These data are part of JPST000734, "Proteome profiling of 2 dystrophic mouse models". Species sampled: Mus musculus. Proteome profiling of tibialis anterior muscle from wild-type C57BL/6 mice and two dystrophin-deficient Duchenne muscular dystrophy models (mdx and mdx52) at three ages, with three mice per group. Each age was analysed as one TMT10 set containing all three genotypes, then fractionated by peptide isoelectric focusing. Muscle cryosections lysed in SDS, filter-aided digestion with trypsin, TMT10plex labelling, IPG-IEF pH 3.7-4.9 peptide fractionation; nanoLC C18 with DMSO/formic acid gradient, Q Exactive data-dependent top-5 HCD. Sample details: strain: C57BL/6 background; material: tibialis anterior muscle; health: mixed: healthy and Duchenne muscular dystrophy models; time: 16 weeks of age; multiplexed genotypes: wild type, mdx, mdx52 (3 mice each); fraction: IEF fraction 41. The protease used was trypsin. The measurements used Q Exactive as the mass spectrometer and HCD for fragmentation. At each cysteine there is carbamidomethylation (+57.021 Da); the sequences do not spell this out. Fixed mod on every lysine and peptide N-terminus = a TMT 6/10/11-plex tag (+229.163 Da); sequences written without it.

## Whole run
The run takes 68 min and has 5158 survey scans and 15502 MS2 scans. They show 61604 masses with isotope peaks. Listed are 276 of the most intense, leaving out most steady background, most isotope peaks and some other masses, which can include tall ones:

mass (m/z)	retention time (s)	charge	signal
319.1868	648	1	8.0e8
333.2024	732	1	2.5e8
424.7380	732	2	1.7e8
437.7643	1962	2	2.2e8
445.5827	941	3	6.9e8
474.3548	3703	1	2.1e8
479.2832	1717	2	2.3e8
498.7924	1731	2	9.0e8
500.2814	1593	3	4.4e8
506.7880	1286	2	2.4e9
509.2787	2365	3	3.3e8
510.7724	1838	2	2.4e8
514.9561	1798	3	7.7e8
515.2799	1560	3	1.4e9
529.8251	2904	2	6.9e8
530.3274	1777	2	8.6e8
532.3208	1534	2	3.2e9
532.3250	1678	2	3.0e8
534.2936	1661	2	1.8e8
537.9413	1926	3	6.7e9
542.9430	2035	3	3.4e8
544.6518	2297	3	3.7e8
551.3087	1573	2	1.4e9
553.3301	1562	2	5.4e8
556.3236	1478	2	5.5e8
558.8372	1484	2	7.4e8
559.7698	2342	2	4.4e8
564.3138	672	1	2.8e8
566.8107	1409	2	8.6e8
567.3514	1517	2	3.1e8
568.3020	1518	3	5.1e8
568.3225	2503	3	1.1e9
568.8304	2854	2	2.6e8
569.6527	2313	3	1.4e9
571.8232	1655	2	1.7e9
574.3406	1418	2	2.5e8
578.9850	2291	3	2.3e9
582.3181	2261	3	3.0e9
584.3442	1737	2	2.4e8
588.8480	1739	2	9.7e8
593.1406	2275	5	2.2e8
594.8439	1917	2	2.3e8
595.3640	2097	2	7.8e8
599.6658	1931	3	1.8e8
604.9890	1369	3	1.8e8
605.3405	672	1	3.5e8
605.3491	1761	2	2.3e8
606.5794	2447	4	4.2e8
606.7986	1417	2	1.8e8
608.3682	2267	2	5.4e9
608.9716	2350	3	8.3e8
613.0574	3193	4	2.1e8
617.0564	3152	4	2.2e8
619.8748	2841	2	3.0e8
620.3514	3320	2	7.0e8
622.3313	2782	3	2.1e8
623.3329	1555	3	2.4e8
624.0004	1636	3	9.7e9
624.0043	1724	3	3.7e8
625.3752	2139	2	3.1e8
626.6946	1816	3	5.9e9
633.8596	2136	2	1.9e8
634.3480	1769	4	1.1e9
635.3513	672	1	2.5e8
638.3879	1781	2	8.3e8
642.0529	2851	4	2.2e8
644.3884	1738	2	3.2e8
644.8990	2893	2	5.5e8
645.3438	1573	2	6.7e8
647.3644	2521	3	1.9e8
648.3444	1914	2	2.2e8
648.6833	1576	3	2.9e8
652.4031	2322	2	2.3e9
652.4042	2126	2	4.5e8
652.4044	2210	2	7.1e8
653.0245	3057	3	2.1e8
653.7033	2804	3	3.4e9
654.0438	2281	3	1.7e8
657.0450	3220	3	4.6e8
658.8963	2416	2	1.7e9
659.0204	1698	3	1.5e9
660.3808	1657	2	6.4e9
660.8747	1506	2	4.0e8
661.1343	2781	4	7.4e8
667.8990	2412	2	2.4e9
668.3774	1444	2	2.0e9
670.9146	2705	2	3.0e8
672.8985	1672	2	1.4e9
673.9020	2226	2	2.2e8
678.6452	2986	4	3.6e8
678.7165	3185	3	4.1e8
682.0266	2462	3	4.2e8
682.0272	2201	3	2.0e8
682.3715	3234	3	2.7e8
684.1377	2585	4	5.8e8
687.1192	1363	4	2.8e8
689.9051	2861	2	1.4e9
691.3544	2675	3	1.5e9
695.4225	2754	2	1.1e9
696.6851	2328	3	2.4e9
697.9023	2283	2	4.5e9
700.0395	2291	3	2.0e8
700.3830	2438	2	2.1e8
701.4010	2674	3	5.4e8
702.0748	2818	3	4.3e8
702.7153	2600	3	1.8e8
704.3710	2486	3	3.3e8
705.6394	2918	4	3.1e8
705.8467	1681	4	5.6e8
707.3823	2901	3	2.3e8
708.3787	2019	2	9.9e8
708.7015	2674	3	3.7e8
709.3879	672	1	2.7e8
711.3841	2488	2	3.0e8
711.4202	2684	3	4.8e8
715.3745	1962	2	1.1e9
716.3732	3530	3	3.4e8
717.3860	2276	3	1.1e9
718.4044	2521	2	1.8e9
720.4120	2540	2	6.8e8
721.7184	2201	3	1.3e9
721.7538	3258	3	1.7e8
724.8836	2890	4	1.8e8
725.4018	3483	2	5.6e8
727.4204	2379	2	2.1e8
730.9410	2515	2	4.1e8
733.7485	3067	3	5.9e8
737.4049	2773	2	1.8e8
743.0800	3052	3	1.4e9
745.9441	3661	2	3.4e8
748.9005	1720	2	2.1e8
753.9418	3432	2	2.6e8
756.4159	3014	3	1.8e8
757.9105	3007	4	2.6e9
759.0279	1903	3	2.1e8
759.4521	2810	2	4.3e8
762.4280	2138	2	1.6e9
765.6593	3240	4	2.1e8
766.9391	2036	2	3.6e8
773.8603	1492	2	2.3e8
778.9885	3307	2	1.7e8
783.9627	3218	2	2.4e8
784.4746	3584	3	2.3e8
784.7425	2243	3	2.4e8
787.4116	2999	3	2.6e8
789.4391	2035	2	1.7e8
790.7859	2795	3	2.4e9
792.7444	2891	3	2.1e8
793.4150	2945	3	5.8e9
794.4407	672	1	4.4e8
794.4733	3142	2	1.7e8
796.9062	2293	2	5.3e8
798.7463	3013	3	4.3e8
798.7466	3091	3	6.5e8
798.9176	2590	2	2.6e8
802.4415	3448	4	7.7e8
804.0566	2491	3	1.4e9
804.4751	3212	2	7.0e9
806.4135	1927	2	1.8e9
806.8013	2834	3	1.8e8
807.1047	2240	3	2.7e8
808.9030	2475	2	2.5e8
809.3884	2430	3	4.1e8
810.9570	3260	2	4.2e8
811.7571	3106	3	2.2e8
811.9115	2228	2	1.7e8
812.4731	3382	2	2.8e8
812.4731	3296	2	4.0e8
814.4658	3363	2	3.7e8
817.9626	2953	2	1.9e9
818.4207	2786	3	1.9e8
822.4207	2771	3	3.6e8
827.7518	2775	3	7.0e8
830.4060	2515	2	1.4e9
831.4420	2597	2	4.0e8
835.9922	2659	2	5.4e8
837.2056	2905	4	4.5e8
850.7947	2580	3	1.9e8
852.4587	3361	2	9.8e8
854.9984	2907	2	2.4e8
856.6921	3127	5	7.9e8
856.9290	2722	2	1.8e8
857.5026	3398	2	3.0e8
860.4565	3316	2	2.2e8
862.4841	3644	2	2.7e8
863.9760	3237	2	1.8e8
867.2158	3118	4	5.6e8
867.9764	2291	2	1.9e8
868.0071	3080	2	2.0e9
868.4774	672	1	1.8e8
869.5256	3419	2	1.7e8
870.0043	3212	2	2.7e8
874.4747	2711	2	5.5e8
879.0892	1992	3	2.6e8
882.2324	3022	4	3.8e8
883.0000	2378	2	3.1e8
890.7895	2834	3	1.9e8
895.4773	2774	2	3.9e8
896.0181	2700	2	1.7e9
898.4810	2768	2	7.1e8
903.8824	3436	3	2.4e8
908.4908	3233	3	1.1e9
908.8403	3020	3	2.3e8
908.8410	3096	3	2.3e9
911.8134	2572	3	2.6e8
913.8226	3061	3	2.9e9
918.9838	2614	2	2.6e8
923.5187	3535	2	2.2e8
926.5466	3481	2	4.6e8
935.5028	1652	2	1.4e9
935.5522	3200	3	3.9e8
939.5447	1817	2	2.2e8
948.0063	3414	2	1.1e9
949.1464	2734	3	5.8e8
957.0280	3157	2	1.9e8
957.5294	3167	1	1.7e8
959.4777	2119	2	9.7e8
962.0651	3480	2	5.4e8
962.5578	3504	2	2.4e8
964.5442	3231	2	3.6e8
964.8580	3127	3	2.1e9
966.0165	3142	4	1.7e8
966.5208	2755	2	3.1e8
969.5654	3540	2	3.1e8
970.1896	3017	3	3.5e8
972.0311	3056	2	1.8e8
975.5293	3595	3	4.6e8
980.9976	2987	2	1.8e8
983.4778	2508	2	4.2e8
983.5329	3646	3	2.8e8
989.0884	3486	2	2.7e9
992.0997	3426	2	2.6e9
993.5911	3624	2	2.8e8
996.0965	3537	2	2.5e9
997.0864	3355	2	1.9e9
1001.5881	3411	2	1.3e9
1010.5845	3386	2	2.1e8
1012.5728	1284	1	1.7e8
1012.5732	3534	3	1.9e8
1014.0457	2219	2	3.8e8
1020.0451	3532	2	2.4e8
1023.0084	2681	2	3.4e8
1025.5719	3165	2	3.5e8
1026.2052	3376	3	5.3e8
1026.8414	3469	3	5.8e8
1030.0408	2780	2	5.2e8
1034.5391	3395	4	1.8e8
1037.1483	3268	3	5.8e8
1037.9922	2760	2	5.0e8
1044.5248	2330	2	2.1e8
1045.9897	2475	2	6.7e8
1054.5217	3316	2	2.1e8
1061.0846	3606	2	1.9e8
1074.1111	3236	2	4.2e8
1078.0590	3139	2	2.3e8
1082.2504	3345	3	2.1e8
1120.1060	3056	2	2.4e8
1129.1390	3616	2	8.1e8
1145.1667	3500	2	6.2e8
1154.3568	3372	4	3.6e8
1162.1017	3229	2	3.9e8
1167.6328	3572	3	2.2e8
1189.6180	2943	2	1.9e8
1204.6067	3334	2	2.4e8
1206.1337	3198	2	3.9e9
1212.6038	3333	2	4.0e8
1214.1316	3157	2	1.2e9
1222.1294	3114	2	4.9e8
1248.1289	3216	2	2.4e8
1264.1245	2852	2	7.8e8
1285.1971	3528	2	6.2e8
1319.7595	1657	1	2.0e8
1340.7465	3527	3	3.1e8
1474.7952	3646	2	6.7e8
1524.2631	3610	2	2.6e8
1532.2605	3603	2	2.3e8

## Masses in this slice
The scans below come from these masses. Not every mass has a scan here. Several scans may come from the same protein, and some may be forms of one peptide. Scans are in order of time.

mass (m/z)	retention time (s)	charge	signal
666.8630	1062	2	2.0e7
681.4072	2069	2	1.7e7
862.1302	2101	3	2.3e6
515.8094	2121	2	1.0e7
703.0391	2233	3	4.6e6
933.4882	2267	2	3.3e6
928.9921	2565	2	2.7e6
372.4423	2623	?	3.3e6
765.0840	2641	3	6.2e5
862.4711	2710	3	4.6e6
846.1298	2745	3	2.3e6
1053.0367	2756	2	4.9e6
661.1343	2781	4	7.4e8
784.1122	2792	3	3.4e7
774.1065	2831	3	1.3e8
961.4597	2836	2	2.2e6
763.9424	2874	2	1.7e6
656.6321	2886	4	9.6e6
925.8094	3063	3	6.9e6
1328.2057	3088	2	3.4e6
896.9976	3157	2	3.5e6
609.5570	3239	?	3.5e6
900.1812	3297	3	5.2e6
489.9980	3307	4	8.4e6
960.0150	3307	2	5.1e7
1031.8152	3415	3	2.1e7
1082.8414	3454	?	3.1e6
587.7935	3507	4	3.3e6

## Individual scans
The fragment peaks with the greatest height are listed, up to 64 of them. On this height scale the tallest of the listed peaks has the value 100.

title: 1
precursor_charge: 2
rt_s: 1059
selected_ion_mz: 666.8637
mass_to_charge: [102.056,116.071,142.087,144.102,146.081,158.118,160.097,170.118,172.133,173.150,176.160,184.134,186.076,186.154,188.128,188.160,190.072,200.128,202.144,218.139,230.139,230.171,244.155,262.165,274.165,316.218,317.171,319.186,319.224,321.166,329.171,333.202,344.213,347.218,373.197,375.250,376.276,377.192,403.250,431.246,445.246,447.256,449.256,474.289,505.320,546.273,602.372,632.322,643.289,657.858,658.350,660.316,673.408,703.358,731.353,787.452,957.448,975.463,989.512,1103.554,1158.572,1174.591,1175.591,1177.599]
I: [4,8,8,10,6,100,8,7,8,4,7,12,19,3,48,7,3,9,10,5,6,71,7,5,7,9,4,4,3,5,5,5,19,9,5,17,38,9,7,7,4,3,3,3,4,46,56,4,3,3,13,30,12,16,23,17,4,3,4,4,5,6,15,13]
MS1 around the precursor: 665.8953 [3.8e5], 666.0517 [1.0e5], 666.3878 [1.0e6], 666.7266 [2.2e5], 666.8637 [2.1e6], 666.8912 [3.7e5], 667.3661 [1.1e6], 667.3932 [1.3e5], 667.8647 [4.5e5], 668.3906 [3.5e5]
Shortlist:
1) NSDNAPEK 99%
Fragment assignments: 376.276: y1; 505.320: y2; 602.372: y3; 673.408: y4; 787.452: y5; 989.512: y7; 344.213: b1; 431.246: b2; 546.273: b3; 660.316: b4; 731.353: b5; 957.448: b7; 643.289: b4-17; 316.218: a1; 403.250: a2; 632.322: a4; 703.358: a5; 657.858: parent-18^2; 658.350: parent-17^2; 102.056: immonium E; 230.171: intact tag

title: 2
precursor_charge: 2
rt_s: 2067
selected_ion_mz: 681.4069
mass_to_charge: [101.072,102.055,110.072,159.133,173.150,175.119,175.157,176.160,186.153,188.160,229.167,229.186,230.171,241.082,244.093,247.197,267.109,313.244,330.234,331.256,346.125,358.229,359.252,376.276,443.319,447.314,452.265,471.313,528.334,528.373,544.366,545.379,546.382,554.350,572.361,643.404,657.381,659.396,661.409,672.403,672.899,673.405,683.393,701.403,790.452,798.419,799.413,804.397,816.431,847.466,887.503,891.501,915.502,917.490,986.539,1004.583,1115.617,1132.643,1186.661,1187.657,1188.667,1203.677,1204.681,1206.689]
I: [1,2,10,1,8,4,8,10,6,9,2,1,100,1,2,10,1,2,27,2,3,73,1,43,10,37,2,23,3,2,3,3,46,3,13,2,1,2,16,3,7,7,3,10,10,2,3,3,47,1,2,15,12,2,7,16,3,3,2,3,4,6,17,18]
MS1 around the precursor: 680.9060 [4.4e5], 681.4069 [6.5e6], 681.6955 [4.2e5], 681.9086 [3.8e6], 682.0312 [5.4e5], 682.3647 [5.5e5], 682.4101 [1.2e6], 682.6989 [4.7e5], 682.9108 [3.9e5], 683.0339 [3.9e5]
Shortlist:
1) QLTEDVAK 99%
Fragment assignments: 376.276: y1; 447.314: y2; 546.382: y3; 661.409: y4; 790.452: y5; 891.501: y6; 1004.583: y7; 358.229: b1; 471.313: b2; 572.361: b3; 701.403: b4; 816.431: b5; 915.502: b6; 986.539: b7; 359.252: y1-17; 528.373: y3-18; 643.404: y4-18; 554.350: b3-18; 683.393: b4-18; 798.419: b5-18; 330.234: a1; 443.319: a2; 544.366: a3; 673.405: a4; 887.503: a6; 672.403: parent-18^2; 672.899: parent-17^2; 346.125: int(TED); 101.072: immonium Q; 102.055: immonium E; 230.171: intact tag

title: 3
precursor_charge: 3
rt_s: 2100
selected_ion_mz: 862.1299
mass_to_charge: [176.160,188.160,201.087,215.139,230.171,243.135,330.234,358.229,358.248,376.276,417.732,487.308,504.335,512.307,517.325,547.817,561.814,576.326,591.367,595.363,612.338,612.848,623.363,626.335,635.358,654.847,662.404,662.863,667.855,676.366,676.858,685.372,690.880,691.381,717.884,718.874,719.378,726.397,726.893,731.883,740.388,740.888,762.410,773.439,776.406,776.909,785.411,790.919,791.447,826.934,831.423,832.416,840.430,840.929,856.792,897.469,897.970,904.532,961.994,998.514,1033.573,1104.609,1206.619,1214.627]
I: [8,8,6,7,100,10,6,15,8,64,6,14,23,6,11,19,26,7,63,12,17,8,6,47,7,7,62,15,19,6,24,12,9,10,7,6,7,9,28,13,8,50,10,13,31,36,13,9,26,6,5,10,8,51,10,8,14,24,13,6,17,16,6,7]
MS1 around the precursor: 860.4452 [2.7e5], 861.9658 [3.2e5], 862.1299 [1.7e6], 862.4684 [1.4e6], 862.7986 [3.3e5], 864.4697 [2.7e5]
Shortlist:
1) QAAGARGPSPETGAAAM[Oxidation]AE[Methyl]SIIIR 35%
2) anything else 65%
Fragment assignments: 1033.573: y9; 1104.609: y10; 731.883: y14^2; 719.378: y22^3; 358.229: b1; 561.814: b10^2; 626.335: b11^2; 676.858: b12^2; 740.888: b14^2; 776.406: b15^2; 667.855: b12-18^2; 330.234: a1; 230.171: intact tag; 776.909: b15^2+i

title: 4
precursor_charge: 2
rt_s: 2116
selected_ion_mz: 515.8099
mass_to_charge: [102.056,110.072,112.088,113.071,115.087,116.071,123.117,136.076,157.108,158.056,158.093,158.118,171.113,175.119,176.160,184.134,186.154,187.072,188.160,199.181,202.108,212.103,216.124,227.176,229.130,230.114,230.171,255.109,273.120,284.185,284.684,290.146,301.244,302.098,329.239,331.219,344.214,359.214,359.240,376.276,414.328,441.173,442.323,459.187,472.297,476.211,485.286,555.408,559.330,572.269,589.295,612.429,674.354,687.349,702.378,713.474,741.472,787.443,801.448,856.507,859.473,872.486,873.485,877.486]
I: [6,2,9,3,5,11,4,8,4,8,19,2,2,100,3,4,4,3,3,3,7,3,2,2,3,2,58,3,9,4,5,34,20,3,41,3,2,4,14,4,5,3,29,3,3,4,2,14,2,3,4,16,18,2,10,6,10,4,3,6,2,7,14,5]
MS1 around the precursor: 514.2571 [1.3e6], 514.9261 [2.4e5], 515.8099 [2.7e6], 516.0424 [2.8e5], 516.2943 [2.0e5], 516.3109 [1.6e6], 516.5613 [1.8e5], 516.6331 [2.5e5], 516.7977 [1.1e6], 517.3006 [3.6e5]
Shortlist:
1) VILGEDR 98%
Fragment assignments: 175.119: y1; 290.146: y2; 476.211: y4; 589.295: y5; 702.378: y6; 329.239: b1; 442.323: b2; 555.408: b3; 612.429: b4; 741.472: b5; 856.507: b6; 157.108: y1-18; 158.093: y1-17; 273.120: y2-17; 459.187: y4-17; 572.269: y5-17; 301.244: a1; 414.328: a2; 713.474: a5; 171.113: int(LG); 187.072: int(GE); 199.181: int(IL-28); 227.176: int(IL); 302.098: int(GED); 102.056: immonium E; 112.088: immonium R-17; 230.171: intact tag

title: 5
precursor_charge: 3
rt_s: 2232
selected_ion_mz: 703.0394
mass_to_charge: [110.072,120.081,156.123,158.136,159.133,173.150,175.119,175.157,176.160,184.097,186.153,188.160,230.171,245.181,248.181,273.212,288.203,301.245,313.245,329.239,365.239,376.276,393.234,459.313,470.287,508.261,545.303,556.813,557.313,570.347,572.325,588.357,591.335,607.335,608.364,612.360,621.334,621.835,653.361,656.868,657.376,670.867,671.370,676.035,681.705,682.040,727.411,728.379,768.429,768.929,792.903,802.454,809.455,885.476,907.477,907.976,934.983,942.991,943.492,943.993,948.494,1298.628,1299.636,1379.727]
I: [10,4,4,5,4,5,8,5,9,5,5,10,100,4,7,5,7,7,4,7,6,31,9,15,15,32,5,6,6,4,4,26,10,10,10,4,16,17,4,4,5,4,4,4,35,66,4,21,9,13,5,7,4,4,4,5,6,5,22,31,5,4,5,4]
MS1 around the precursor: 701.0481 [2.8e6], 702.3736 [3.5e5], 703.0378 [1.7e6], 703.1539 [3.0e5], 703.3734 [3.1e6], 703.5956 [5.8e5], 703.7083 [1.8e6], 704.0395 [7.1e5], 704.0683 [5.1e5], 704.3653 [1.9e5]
Shortlist:
1) YDGKW[Trp->Kynurenin]EVDEM[Oxidation]K 90%
Fragment assignments: 376.276: y1; 393.234: b1; 508.261: b2; 556.813: b5^2; 621.334: b6^2; 670.867: b7^2; 728.379: b8^2; 792.903: b9^2; 459.313: y2-64; 588.357: y3-64; 802.454: y5-64; 365.239: a1; 681.705: parent-64^3; 230.171: intact tag; 557.313: b5^2+i; 621.835: b6^2+i; 671.370: b7^2+i; 682.040: parent-64^3+i

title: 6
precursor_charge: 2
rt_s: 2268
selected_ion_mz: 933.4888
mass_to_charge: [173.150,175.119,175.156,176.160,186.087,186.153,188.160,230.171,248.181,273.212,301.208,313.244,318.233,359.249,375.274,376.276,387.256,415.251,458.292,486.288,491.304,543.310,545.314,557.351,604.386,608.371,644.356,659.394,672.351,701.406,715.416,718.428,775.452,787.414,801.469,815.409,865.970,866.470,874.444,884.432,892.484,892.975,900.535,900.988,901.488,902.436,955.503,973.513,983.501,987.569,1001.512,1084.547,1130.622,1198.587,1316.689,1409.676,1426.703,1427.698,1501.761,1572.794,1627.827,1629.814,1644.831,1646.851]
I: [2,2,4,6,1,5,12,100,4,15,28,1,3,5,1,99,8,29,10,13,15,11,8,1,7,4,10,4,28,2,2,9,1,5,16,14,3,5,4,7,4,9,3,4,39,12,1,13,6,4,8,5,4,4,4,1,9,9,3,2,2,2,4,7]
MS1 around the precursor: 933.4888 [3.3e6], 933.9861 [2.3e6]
Shortlist:
1) ANAGEE[Methyl]SVM[Oxidation]NLDK 90%
Fragment assignments: 376.276: y1; 491.304: y2; 604.386: y3; 718.428: y4; 301.208: b1; 415.251: b2; 486.288: b3; 543.310: b4; 672.351: b5; 815.409: b6; 902.436: b7; 1001.512: b8; 359.249: y1-17; 701.406: y4-17; 801.469: y5-64; 900.535: y6-64; 987.569: y7-64; 1130.622: y8-64; 1316.689: y10-64; 1501.761: y12-64; 884.432: b7-18; 983.501: b8-18; 1084.547: b9-64; 1198.587: b10-64; 1426.703: b12-64; 273.212: a1; 387.256: a2; 458.292: a3; 644.356: a5; 787.414: a6; 874.444: a7; 973.513: a8; 901.488: parent-64^2; 186.087: int(NA); 230.171: intact tag; 1427.698: b12-64+i

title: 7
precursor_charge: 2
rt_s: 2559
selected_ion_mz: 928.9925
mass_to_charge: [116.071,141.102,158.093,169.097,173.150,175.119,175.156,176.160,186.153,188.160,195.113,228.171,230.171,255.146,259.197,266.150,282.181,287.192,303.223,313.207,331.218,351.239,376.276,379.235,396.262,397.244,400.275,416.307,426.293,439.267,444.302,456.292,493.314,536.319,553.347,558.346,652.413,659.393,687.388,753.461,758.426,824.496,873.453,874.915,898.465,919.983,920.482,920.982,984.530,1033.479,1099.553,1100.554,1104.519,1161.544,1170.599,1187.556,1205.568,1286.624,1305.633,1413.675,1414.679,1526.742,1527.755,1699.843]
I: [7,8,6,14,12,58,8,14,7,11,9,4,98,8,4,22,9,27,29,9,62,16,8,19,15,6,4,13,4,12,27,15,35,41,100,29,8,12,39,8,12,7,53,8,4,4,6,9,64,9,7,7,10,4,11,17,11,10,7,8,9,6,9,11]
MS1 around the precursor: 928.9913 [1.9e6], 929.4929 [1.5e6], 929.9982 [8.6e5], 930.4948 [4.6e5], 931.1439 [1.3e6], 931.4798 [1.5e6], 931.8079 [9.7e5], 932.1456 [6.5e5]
Shortlist:
1) TLNEADCATVPPAIR 99%
Fragment assignments: 175.119: y1; 456.292: y4; 553.347: y5; 652.413: y6; 753.461: y7; 824.496: y8; 984.530: y9; 1099.553: y10; 1170.599: y11; 1413.675: y13; 331.218: b1; 444.302: b2; 558.346: b3; 687.388: b4; 758.426: b5; 873.453: b6; 1033.479: b7; 1104.519: b8; 1205.568: b9; 158.093: y1-17; 439.267: y4-17; 536.319: y5-17; 426.293: b2-18; 1187.556: b9-18; 1286.624: b10-18; 303.223: a1; 416.307: a2; 659.393: a4; 919.983: parent-18^2; 920.482: parent-17^2; 141.102: int(PA-28); 169.097: int(PA); 195.113: int(PP); 266.150: int(PPA); 282.181: int(PAI); 379.235: int(PPAI); 230.171: intact tag; 920.982: parent-17^2+i; 1100.554: y10+i; 1414.679: y13+i

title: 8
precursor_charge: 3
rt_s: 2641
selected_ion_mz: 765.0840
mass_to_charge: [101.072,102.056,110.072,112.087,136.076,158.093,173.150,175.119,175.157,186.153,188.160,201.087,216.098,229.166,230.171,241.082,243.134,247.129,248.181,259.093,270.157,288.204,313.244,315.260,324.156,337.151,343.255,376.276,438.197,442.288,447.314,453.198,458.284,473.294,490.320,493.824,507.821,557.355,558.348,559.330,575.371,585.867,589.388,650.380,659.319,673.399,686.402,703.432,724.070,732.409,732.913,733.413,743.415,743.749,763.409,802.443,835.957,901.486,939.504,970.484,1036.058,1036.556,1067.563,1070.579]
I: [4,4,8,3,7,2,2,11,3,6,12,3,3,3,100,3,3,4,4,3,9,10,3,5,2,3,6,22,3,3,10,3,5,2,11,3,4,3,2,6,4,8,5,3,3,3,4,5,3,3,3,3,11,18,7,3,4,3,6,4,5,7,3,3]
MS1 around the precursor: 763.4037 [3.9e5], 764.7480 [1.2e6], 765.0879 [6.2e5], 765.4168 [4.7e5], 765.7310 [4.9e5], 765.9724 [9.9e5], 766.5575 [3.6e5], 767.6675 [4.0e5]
Shortlist:
1) ISELREELQM[Oxidation]DQQAK isolated at M+1 85%
2) anything else 15%
Fragment assignments: 376.276: y1; 447.314: y2; 575.371: y3; 703.432: y4; 343.255: b1; 559.330: b3; 558.348: y3-17; 686.402: y4-17; 315.260: a1; 743.415: parent-64^3; 101.072: immonium Q; 102.056: immonium E; 112.087: immonium R-17; 230.171: intact tag; 743.749: parent-64^3+i

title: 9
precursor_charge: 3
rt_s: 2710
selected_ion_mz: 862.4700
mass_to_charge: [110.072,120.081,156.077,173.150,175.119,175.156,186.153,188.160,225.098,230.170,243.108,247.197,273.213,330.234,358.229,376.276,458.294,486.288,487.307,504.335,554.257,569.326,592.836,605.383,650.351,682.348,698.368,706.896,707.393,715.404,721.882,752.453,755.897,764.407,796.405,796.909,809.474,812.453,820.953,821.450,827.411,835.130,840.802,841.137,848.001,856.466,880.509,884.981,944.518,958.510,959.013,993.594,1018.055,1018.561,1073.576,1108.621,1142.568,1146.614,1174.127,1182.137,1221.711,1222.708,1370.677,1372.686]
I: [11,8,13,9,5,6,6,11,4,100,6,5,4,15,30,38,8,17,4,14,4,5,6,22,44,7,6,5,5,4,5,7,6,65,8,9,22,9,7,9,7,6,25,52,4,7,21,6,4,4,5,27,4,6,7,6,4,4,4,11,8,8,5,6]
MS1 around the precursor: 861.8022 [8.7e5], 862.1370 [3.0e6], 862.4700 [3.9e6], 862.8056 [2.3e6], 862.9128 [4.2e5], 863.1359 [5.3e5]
Shortlist:
1) QQM[Oxidation]EEKDLDIAGFTQK isolated at M+1 99%
Fragment assignments: 376.276: y1; 504.335: y2; 605.383: y3; 752.453: y4; 809.474: y5; 880.509: y6; 993.594: y7; 1108.621: y8; 1221.711: y9; 358.229: b1; 486.288: b2; 682.348: b7^2; 796.405: b9^2; 487.307: y2-17; 569.326: b3-64; 698.368: b4-64; 827.411: b5-64; 330.234: a1; 458.294: a2; 840.802: parent-64^3; 856.466: parent-17^3; 120.081: immonium F; 230.170: intact tag; 796.909: b9^2+i; 841.137: parent-64^3+i; 1222.708: y9+i

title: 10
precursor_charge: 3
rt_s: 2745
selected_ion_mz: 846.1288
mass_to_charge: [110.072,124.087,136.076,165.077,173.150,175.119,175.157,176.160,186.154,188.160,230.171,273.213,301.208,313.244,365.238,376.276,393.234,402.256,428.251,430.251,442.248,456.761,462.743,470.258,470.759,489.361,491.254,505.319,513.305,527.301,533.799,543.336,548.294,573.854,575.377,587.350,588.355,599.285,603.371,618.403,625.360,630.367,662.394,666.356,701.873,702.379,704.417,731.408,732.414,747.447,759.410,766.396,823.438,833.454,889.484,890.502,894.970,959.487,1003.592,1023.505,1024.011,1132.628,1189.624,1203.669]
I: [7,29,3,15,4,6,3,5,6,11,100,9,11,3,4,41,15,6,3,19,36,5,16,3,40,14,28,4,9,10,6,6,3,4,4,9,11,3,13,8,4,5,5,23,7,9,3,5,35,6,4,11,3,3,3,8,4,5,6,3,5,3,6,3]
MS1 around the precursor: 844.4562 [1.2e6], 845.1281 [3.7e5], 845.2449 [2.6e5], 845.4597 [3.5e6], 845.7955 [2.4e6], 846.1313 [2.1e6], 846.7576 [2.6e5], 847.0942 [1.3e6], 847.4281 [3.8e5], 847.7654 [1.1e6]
Shortlist:
1) AELSEGKCAELE[Methyl]EELK 90%
Fragment assignments: 376.276: y1; 489.361: y2; 618.403: y3; 747.447: y4; 890.502: y5; 1003.592: y6; 1132.628: y7; 1203.669: y8; 301.208: b1; 430.251: b2; 543.336: b3; 630.367: b4; 759.410: b5; 587.350: b7^2; 273.213: a1; 402.256: a2; 230.171: intact tag

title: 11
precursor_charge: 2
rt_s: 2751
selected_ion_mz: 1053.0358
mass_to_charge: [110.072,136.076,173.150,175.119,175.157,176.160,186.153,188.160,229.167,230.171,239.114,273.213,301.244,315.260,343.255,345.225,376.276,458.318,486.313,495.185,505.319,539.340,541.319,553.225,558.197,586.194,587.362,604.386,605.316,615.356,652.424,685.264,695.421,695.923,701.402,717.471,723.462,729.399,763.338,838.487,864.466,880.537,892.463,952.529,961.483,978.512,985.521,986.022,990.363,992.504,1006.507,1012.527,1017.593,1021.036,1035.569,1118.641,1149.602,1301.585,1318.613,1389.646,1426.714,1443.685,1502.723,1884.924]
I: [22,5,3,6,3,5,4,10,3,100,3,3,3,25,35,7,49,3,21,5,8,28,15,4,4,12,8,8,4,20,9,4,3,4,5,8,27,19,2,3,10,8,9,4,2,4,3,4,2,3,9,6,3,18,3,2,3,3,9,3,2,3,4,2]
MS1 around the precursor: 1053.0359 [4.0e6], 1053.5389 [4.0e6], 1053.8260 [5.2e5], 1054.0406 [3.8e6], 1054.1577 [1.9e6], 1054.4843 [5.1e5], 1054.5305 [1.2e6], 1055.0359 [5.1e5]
Shortlist:
1) LE[Methyl]ENYNM[Oxidation]NDALYK 90%
Fragment assignments: 376.276: y1; 539.340: y2; 652.424: y3; 723.462: y4; 838.487: y5; 952.529: y6; 343.255: b1; 486.313: b2; 615.356: b3; 729.399: b4; 892.463: b5; 1006.507: b6; 1035.569: y7-64; 1426.714: y10-64; 1318.613: b9-64; 1389.646: b10-64; 315.260: a1; 458.318: a2; 587.362: a3; 701.402: a4; 864.466: a5; 978.512: a6; 1021.036: parent-64^2; 136.076: immonium Y; 230.171: intact tag

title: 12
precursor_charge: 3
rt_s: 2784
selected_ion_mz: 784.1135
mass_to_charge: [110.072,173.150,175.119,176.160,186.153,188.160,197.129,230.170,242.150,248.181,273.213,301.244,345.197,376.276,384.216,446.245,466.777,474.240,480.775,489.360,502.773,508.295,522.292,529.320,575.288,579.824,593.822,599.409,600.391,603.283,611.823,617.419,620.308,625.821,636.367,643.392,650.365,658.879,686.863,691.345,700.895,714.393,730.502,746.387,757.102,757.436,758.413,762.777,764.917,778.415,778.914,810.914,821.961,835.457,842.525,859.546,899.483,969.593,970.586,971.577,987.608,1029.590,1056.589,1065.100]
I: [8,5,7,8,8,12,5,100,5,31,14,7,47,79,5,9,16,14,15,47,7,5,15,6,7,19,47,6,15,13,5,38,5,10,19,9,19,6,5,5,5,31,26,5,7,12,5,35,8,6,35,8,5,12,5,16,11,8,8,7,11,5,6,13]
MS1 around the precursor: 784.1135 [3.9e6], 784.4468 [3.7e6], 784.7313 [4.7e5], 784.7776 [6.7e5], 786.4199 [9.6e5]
Shortlist:
1) DEEKM[Oxidation]E[Methyl]LQEIQLK 45%
2) DEEKM[Oxidation]E[Methyl]IQEIQLK 45%
Fragment assignments (first sequence): 376.276: y1; 489.360: y2; 617.419: y3; 730.502: y4; 859.546: y5; 987.608: y6; 345.197: b1; 474.240: b2; 603.283: b3; 480.775: b4^2; 625.821: b6^2; 746.387: b8^2; 810.914: b9^2; 599.409: y3-18; 600.391: y3-17; 842.525: y5-17; 969.593: y6-18; 970.586: y6-17; 446.245: a2; 575.288: a3; 762.777: parent-64^3; 230.170: intact tag

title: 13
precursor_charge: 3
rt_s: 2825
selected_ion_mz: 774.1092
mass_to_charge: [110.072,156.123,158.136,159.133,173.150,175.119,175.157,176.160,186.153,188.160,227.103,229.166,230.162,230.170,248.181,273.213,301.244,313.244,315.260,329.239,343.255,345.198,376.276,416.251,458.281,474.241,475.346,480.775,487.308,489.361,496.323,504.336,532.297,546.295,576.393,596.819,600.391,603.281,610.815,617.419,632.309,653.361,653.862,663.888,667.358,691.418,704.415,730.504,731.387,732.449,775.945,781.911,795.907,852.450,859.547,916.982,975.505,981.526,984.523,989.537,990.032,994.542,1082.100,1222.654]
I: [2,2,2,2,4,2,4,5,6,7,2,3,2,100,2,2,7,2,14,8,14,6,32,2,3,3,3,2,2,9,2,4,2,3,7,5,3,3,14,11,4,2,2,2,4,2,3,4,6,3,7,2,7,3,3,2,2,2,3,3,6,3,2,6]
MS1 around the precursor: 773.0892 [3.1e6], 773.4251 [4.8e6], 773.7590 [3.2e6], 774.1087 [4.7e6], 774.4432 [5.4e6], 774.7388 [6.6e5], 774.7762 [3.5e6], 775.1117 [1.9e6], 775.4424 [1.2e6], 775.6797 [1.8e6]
Shortlist:
1) DEEKMELQEIQLK 50%
2) DEEKMEIQEIQLK 50%
Fragment assignments (first sequence): 376.276: y1; 489.361: y2; 617.419: y3; 730.504: y4; 859.547: y5; 345.198: b1; 474.241: b2; 603.281: b3; 480.775: b4^2; 546.295: b5^2; 610.815: b6^2; 667.358: b7^2; 731.387: b8^2; 795.907: b9^2; 852.450: b10^2; 600.391: y3-17; 230.170: intact tag

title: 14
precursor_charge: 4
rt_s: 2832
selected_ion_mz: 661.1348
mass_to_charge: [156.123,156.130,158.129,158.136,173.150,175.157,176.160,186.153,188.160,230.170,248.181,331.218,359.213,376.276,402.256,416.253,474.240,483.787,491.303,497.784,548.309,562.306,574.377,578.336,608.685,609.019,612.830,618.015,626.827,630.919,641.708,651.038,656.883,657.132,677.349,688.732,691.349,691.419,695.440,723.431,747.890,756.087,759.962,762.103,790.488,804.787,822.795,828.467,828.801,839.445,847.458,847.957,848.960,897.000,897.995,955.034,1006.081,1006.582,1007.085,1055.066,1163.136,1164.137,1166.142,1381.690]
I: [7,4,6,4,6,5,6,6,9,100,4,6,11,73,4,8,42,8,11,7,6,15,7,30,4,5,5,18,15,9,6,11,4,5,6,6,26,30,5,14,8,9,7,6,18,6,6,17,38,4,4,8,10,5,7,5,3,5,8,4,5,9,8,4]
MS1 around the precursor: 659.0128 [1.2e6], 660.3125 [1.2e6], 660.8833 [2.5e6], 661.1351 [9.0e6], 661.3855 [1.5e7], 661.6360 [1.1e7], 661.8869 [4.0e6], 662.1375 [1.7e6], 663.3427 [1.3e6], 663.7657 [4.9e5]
Shortlist:
1) EDKYEEEIKVLSDK 99%
Fragment assignments: 376.276: y1; 491.303: y2; 578.336: y3; 691.419: y4; 790.488: y5; 574.377: y6^2; 630.919: y7^2; 695.440: y8^2; 759.962: y9^2; 723.431: y12^3; 359.213: b1; 474.240: b2; 416.253: b3^2; 497.784: b4^2; 562.306: b5^2; 626.827: b6^2; 1381.690: b7; 691.349: b7^2; 747.890: b8^2; 618.015: b9^3; 651.038: b10^3; 688.732: b11^3; 756.087: b13^3; 331.218: a1; 656.883: parent-17^4; 230.170: intact tag; 657.132: parent-17^4+i

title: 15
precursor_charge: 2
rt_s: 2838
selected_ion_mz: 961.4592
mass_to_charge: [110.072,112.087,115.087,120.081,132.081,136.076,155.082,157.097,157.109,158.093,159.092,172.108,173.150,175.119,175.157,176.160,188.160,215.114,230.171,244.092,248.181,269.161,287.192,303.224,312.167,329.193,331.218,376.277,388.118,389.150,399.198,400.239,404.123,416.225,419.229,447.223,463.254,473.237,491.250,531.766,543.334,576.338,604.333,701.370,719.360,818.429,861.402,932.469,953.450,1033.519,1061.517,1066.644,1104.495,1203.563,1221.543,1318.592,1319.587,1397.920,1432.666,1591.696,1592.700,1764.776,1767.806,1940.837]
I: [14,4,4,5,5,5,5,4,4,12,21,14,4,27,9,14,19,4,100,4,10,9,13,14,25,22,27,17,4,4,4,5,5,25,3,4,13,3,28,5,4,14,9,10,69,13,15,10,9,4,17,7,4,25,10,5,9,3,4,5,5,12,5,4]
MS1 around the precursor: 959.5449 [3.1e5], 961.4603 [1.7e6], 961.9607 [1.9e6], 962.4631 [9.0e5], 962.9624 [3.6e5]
Shortlist:
1) TCIDVNECWVSPGR 99%
Fragment assignments: 175.119: y1; 329.193: y3; 416.225: y4; 701.370: y6; 861.402: y7; 1104.495: y9; 1203.563: y10; 1318.592: y11; 1591.696: y13; 331.218: b1; 491.250: b2; 604.333: b3; 719.360: b4; 818.429: b5; 932.469: b6; 1061.517: b7; 1221.543: b8; 157.109: y1-18; 158.093: y1-17; 215.114: y2-17; 312.167: y3-17; 399.198: y4-17; 473.237: b2-18; 303.224: a1; 463.254: a2; 576.338: a3; 1033.519: a7; 155.082: int(PG); 244.092: int(NE); 389.150: int(CID); 404.123: int(NEC); 112.087: immonium R-17; 159.092: immonium W; 230.171: intact tag; 1319.587: y11+i; 1592.700: y13+i

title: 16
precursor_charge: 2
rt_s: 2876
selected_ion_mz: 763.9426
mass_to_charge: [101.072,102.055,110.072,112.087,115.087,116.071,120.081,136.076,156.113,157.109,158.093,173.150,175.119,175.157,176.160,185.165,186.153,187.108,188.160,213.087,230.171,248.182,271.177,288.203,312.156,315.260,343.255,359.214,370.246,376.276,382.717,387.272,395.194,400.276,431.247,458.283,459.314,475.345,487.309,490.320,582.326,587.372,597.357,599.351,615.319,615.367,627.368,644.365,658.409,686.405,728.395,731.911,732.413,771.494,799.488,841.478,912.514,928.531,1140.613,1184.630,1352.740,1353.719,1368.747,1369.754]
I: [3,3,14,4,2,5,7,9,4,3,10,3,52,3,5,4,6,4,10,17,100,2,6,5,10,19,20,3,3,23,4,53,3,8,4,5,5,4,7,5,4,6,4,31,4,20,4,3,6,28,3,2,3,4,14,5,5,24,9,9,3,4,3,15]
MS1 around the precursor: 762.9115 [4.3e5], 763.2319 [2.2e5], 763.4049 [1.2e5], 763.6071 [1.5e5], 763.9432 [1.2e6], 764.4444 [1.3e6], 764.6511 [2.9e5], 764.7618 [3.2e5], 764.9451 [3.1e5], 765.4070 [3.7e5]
Shortlist:
1) LGSQAIEPDVLR 99%
Fragment assignments: 175.119: y1; 288.203: y2; 387.272: y3; 599.351: y5; 728.395: y6; 841.478: y7; 912.514: y8; 1184.630: y11; 343.255: b1; 400.276: b2; 487.309: b3; 615.367: b4; 686.405: b5; 799.488: b6; 928.531: b7; 1140.613: b9; 157.109: y1-18; 158.093: y1-17; 271.177: y2-17; 370.246: y3-17; 582.326: y5-17; 597.357: b4-18; 315.260: a1; 459.314: a3; 587.372: a4; 658.409: a5; 771.494: a6; 213.087: int(PD); 312.156: int(PDV); 101.072: immonium Q; 102.055: immonium E; 112.087: immonium R-17; 230.171: intact tag

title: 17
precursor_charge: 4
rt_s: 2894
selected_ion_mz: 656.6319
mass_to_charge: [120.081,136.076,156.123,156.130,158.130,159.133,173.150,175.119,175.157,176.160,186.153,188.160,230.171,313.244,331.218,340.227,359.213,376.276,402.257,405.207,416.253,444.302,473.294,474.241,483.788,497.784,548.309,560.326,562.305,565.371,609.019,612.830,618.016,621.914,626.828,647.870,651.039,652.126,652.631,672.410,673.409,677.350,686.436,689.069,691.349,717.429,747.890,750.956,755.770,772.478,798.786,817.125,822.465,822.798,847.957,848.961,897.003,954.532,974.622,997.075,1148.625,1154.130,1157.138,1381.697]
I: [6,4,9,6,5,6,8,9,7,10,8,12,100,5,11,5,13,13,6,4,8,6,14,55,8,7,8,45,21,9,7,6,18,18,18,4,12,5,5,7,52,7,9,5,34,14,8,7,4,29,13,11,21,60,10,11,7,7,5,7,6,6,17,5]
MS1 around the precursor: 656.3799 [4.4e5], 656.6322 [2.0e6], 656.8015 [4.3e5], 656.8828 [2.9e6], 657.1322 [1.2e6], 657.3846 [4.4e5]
Against scan 14, this peptide measures about 18.01 Da lighter. Recurring here: that scan's b5^2, b6^2, b7, b7^2, b8^2, b9^3, b10^3 and y1. Moved by the same mass, divided by the ion's charge: that scan's y2 to 473.294, y3 to 560.326, y4 to 673.409, y5 to 772.478, y6^2 to 565.371.
Shortlist:
1) EDKYEEEIKVLSD[Dehydrated]K 90%
Fragment assignments: 376.276: y1; 473.294: y2; 560.326: y3; 673.409: y4; 772.478: y5; 565.371: y6^2; 621.914: y7^2; 686.436: y8^2; 750.956: y9^2; 897.003: y11^2; 717.429: y12^3; 755.770: y13^3; 359.213: b1; 474.241: b2; 416.253: b3^2; 497.784: b4^2; 562.305: b5^2; 626.828: b6^2; 1381.697: b7; 691.349: b7^2; 747.890: b8^2; 618.016: b9^3; 651.039: b10^3; 331.218: a1; 652.126: parent-18^4; 136.076: immonium Y; 230.171: intact tag

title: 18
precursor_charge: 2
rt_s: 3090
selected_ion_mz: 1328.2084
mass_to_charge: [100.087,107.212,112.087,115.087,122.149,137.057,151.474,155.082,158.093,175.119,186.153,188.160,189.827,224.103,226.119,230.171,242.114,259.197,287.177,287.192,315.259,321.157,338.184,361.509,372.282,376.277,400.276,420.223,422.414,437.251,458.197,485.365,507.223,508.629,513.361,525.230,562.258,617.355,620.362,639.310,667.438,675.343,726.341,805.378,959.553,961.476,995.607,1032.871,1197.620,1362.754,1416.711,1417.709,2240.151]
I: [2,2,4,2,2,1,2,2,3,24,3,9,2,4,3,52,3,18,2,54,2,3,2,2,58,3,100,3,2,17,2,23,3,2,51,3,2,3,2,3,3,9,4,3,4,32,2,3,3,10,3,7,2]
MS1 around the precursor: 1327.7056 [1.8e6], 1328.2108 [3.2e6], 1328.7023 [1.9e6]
Shortlist:
1) GLIPGSLQNEPTASVPPQSDVYR isolated at M+1 99%
Fragment assignments: 175.119: y1; 338.184: y2; 437.251: y3; 639.310: y5; 961.476: y8; 1416.711: y13; 287.192: b1; 400.276: b2; 513.361: b3; 667.438: b5; 995.607: b8; 158.093: y1-17; 321.157: y2-17; 420.223: y3-17; 259.197: a1; 372.282: a2; 485.365: a3; 155.082: int(PG); 224.103: int(PGS-18); 226.119: int(PQ); 242.114: int(PGS); 525.230: int(PPQSD); 112.087: immonium R-17; 230.171: intact tag; 1417.709: y13+i

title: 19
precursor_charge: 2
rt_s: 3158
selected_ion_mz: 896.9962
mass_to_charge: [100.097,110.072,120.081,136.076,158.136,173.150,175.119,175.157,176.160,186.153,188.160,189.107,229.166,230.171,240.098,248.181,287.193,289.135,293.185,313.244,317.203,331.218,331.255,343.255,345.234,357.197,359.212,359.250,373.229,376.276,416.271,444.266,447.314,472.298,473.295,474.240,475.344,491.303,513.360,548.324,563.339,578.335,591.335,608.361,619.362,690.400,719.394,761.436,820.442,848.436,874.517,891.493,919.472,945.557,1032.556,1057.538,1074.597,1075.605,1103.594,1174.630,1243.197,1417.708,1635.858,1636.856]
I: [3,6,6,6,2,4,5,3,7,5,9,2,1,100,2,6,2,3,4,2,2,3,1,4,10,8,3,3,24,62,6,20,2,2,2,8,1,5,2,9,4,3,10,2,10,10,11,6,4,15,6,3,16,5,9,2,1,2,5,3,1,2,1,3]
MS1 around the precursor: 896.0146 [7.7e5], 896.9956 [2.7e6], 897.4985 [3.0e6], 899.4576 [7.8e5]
Shortlist:
1) E[Methyl]AFQEALAAAGDK 90%
Fragment assignments: 376.276: y1; 491.303: y2; 548.324: y3; 619.362: y4; 690.400: y5; 761.436: y6; 874.517: y7; 945.557: y8; 1074.597: y9; 373.229: b1; 444.266: b2; 591.335: b3; 719.394: b4; 848.436: b5; 919.472: b6; 1032.556: b7; 1103.594: b8; 1174.630: b9; 1417.708: b12; 359.250: y1-17; 473.295: y2-18; 345.234: a1; 416.271: a2; 563.339: a3; 820.442: a5; 1075.605: a8; 120.081: immonium F; 230.171: intact tag

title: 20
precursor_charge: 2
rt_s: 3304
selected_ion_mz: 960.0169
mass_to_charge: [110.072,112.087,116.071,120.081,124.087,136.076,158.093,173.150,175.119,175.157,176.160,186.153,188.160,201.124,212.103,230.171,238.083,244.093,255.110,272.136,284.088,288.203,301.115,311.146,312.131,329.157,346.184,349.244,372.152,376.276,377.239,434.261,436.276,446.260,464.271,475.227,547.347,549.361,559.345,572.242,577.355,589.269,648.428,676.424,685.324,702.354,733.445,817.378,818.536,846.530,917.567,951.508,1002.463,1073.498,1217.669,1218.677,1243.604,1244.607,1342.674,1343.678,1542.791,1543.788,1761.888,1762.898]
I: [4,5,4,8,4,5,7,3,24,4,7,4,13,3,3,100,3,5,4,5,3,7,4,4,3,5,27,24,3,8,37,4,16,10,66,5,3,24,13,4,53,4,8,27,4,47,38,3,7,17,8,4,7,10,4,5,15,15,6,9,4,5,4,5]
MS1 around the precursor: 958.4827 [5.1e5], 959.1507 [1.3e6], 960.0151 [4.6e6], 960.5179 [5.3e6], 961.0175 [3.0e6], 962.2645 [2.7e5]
Shortlist:
1) FSLVGIAGQDLNEGNR 99%
Fragment assignments: 175.119: y1; 346.184: y3; 475.227: y4; 589.269: y5; 702.354: y6; 817.378: y7; 1002.463: y9; 1073.498: y10; 1243.604: y12; 1342.674: y13; 1542.791: y15; 377.239: b1; 464.271: b2; 577.355: b3; 676.424: b4; 733.445: b5; 846.530: b6; 917.567: b7; 1217.669: b10; 158.093: y1-17; 272.136: y2-17; 329.157: y3-17; 572.242: y5-17; 685.324: y6-17; 446.260: b2-18; 559.345: b3-18; 349.244: a1; 436.276: a2; 549.361: a3; 648.428: a4; 818.536: a6; 951.508: parent-17^2; 201.124: int(SL); 244.093: int(QD); 301.115: int(GQD); 372.152: int(AGQD); 112.087: immonium R-17; 120.081: immonium F; 230.171: intact tag; 1218.677: b10+i; 1244.607: y12+i; 1343.678: y13+i; 1543.788: y15+i

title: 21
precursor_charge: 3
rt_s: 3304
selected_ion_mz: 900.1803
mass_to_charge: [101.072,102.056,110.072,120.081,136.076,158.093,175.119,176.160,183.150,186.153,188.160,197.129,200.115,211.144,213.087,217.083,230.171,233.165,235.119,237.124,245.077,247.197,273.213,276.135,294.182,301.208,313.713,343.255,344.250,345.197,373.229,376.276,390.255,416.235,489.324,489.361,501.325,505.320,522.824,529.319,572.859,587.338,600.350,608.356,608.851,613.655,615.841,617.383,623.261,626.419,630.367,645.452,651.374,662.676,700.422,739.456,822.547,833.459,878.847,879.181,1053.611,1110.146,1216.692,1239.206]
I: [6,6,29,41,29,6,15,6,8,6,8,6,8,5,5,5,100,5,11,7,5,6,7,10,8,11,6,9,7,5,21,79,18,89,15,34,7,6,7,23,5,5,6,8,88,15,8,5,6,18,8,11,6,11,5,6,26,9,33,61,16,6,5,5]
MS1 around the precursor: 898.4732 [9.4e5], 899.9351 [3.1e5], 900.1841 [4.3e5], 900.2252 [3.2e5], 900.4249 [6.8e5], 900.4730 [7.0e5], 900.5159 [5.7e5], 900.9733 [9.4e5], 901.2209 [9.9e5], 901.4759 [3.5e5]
Shortlist:
1) ADIPLM[Oxidation]VIIGEQERNEGVIK 99%
Fragment assignments: 376.276: y1; 489.361: y2; 645.452: y4; 522.824: y7^2; 651.374: y9^2; 301.208: b1; 416.235: b2; 529.319: b3; 739.456: b5; 608.356: b4-18; 273.213: a1; 501.325: a3; 878.847: parent-64^3; 101.072: immonium Q; 102.056: immonium E; 230.171: intact tag; 879.181: parent-64^3+i

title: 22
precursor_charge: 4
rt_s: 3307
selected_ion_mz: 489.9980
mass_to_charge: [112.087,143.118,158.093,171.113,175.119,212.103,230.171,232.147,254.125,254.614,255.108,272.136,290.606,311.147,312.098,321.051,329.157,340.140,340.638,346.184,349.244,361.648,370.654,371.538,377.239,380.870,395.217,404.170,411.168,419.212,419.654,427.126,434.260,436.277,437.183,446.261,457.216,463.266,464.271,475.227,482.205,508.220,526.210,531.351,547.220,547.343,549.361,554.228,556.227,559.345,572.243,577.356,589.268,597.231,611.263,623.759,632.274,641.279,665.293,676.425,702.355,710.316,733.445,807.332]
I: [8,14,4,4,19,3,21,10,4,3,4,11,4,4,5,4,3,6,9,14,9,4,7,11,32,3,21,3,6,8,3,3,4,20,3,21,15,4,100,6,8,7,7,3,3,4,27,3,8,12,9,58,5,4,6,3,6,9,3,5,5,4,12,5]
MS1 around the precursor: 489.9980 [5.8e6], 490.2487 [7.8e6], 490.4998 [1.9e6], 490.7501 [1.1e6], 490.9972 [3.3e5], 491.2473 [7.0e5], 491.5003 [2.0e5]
Against scan 20, this peptide measures about 37.94 Da heavier. Recurring here: that scan's b3, b4, b5, y1, y3, y4, y5 and y6.
Shortlist:
1) FSLVGIAGQDLNEGNR and a calcium ion in place of two protons (+37.947 Da), position not fixed by the fragments 90%
Fragment assignments: 175.119: y1; 346.184: y3; 475.227: y4; 589.268: y5; 702.355: y6; 556.227: y10^2; 641.279: y12^2; 377.239: b1; 464.271: b2; 577.356: b3; 676.425: b4; 733.445: b5; 158.093: y1-17; 272.136: y2-17; 329.157: y3-17; 457.216: y4-18; 572.243: y5-17; 419.654: y7-17^2; 547.220: y10-18^2; 632.274: y12-18^2; 446.261: b2-18; 559.345: b3-18; 349.244: a1; 436.277: a2; 549.361: a3; 143.118: int(GI-28); 171.113: int(GI); 112.087: immonium R-17; 230.171: intact tag

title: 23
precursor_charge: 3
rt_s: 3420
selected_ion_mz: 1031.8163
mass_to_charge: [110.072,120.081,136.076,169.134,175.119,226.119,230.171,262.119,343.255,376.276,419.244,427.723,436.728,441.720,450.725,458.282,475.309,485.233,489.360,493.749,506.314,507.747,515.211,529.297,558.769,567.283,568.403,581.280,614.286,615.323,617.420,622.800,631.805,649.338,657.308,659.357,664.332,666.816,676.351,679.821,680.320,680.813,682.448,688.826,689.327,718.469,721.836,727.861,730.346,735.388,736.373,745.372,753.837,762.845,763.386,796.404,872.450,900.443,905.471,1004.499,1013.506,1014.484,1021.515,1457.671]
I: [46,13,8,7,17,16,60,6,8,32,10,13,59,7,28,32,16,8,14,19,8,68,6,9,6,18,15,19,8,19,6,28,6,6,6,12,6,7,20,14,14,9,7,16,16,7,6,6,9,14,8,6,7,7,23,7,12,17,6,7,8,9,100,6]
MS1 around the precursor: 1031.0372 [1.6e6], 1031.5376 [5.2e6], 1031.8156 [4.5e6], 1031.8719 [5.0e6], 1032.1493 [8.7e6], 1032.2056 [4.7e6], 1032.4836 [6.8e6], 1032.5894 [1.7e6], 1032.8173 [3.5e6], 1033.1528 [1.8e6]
Shortlist:
1) LDW[Dioxidation]SHNFTNM[Oxidation]LGYTDPQFTELMR 90%
Fragment assignments: 175.119: y1; 419.244: y3; 649.338: y5; 796.404: y6; 1021.515: y8; 1457.671: y12; 343.255: b1; 458.282: b2; 676.351: b3; 763.386: b4; 900.443: b5; 450.725: b5^2; 1014.484: b6; 507.747: b6^2; 581.280: b7^2; 631.805: b8^2; 688.826: b9^2; 745.372: b4-18; 441.720: b5-18^2; 622.800: b8-18^2; 679.821: b9-18^2; 753.837: b10-17^2; 735.388: a4; 872.450: a5; 226.119: int(PQ); 262.119: int(NF); 110.072: immonium H; 120.081: immonium F; 136.076: immonium Y; 230.171: intact tag; 680.320: b9-18^2+i; 689.327: b9^2+i

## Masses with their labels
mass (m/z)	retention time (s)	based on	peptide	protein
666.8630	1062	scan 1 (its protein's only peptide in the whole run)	NSDNAPEK	a variant or close relative of Bin1 (rests on one peptide)
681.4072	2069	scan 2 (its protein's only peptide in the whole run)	QLTEDVAK	Otud6b (rests on one peptide)
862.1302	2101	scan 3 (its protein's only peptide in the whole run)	QAAGARGPSPETGAAAM[Oxidation]AE[Methyl]SIIIR (only a guess)	Nploc4, if the peptide is right (rests on one peptide)
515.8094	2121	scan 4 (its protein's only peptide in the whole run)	VILGEDR	Supt5h (rests on one peptide)
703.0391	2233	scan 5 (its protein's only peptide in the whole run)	YDGKW[Trp->Kynurenin]EVDEM[Oxidation]K	Canx (rests on one peptide)
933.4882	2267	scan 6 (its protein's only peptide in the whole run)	ANAGEE[Methyl]SVM[Oxidation]NLDK	Sdha (rests on one peptide)
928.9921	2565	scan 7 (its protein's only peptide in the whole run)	TLNEADCATVPPAIR	Sdha (rests on one peptide)
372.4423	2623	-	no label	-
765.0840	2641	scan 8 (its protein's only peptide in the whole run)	ISELREELQM[Oxidation]DQQAK isolated at M+1	Golga4 (rests on one peptide)
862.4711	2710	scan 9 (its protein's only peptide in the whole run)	QQM[Oxidation]EEKDLDIAGFTQK isolated at M+1	Myo18a (rests on one peptide)
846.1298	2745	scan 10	AELSEGKCAELE[Methyl]EELK	Tpm1
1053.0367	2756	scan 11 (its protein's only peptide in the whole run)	LE[Methyl]ENYNM[Oxidation]NDALYK	Serpinb6 (rests on one peptide)
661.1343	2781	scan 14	EDKYEEEIKVLSDK	Tpm1
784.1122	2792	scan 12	DEEKM[Oxidation]E[Methyl]LQEIQLK (I or L uncertain)	Tpm1 (or a close relative)
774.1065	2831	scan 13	DEEKMELQEIQLK (I or L uncertain)	Tpm1 (or a close relative)
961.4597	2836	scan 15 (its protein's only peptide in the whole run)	TCIDVNECWVSPGR	Fbln2 (rests on one peptide)
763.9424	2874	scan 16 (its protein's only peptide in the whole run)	LGSQAIEPDVLR	Wdfy4 (rests on one peptide)
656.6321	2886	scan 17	EDKYEEEIKVLSD[Dehydrated]K	Tpm1
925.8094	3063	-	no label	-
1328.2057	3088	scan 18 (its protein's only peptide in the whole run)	GLIPGSLQNEPTASVPPQSDVYR isolated at M+1	Pdlim3 (rests on one peptide)
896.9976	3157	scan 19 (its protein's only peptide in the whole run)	E[Methyl]AFQEALAAAGDK	Txn (rests on one peptide)
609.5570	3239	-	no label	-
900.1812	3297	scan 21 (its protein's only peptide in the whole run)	ADIPLM[Oxidation]VIIGEQERNEGVIK	Hars2 (rests on one peptide)
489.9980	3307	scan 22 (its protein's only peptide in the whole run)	FSLVGIAGQDLNEGNR with a calcium ion in place of two protons (+37.947 Da) (unlocalised)	Lcp1 (rests on one peptide)
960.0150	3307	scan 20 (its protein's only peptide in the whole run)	FSLVGIAGQDLNEGNR	Lcp1 (rests on one peptide)
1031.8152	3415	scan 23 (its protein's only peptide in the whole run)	LDW[Dioxidation]SHNFTNM[Oxidation]LGYTDPQFTELMR	Cs (rests on one peptide)
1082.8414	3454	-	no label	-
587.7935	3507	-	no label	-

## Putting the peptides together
- Scans 6 and 7: 2 peptides of Succinate dehydrogenase [ubiquinone] flavoprotein subunit, mitochondrial (Sdha, Q8K2B3). These scans cover residues 486-498 and 648-662 of its 664 residues.
- Scans 10, 12, 13, 14 and 17: 3 peptides of Tropomyosin alpha-1 chain (Tpm1, P58771). These scans cover residues 137-149, 183-198 and 218-231 of its 284 residues. 1 of the peptides could also come from a close relative.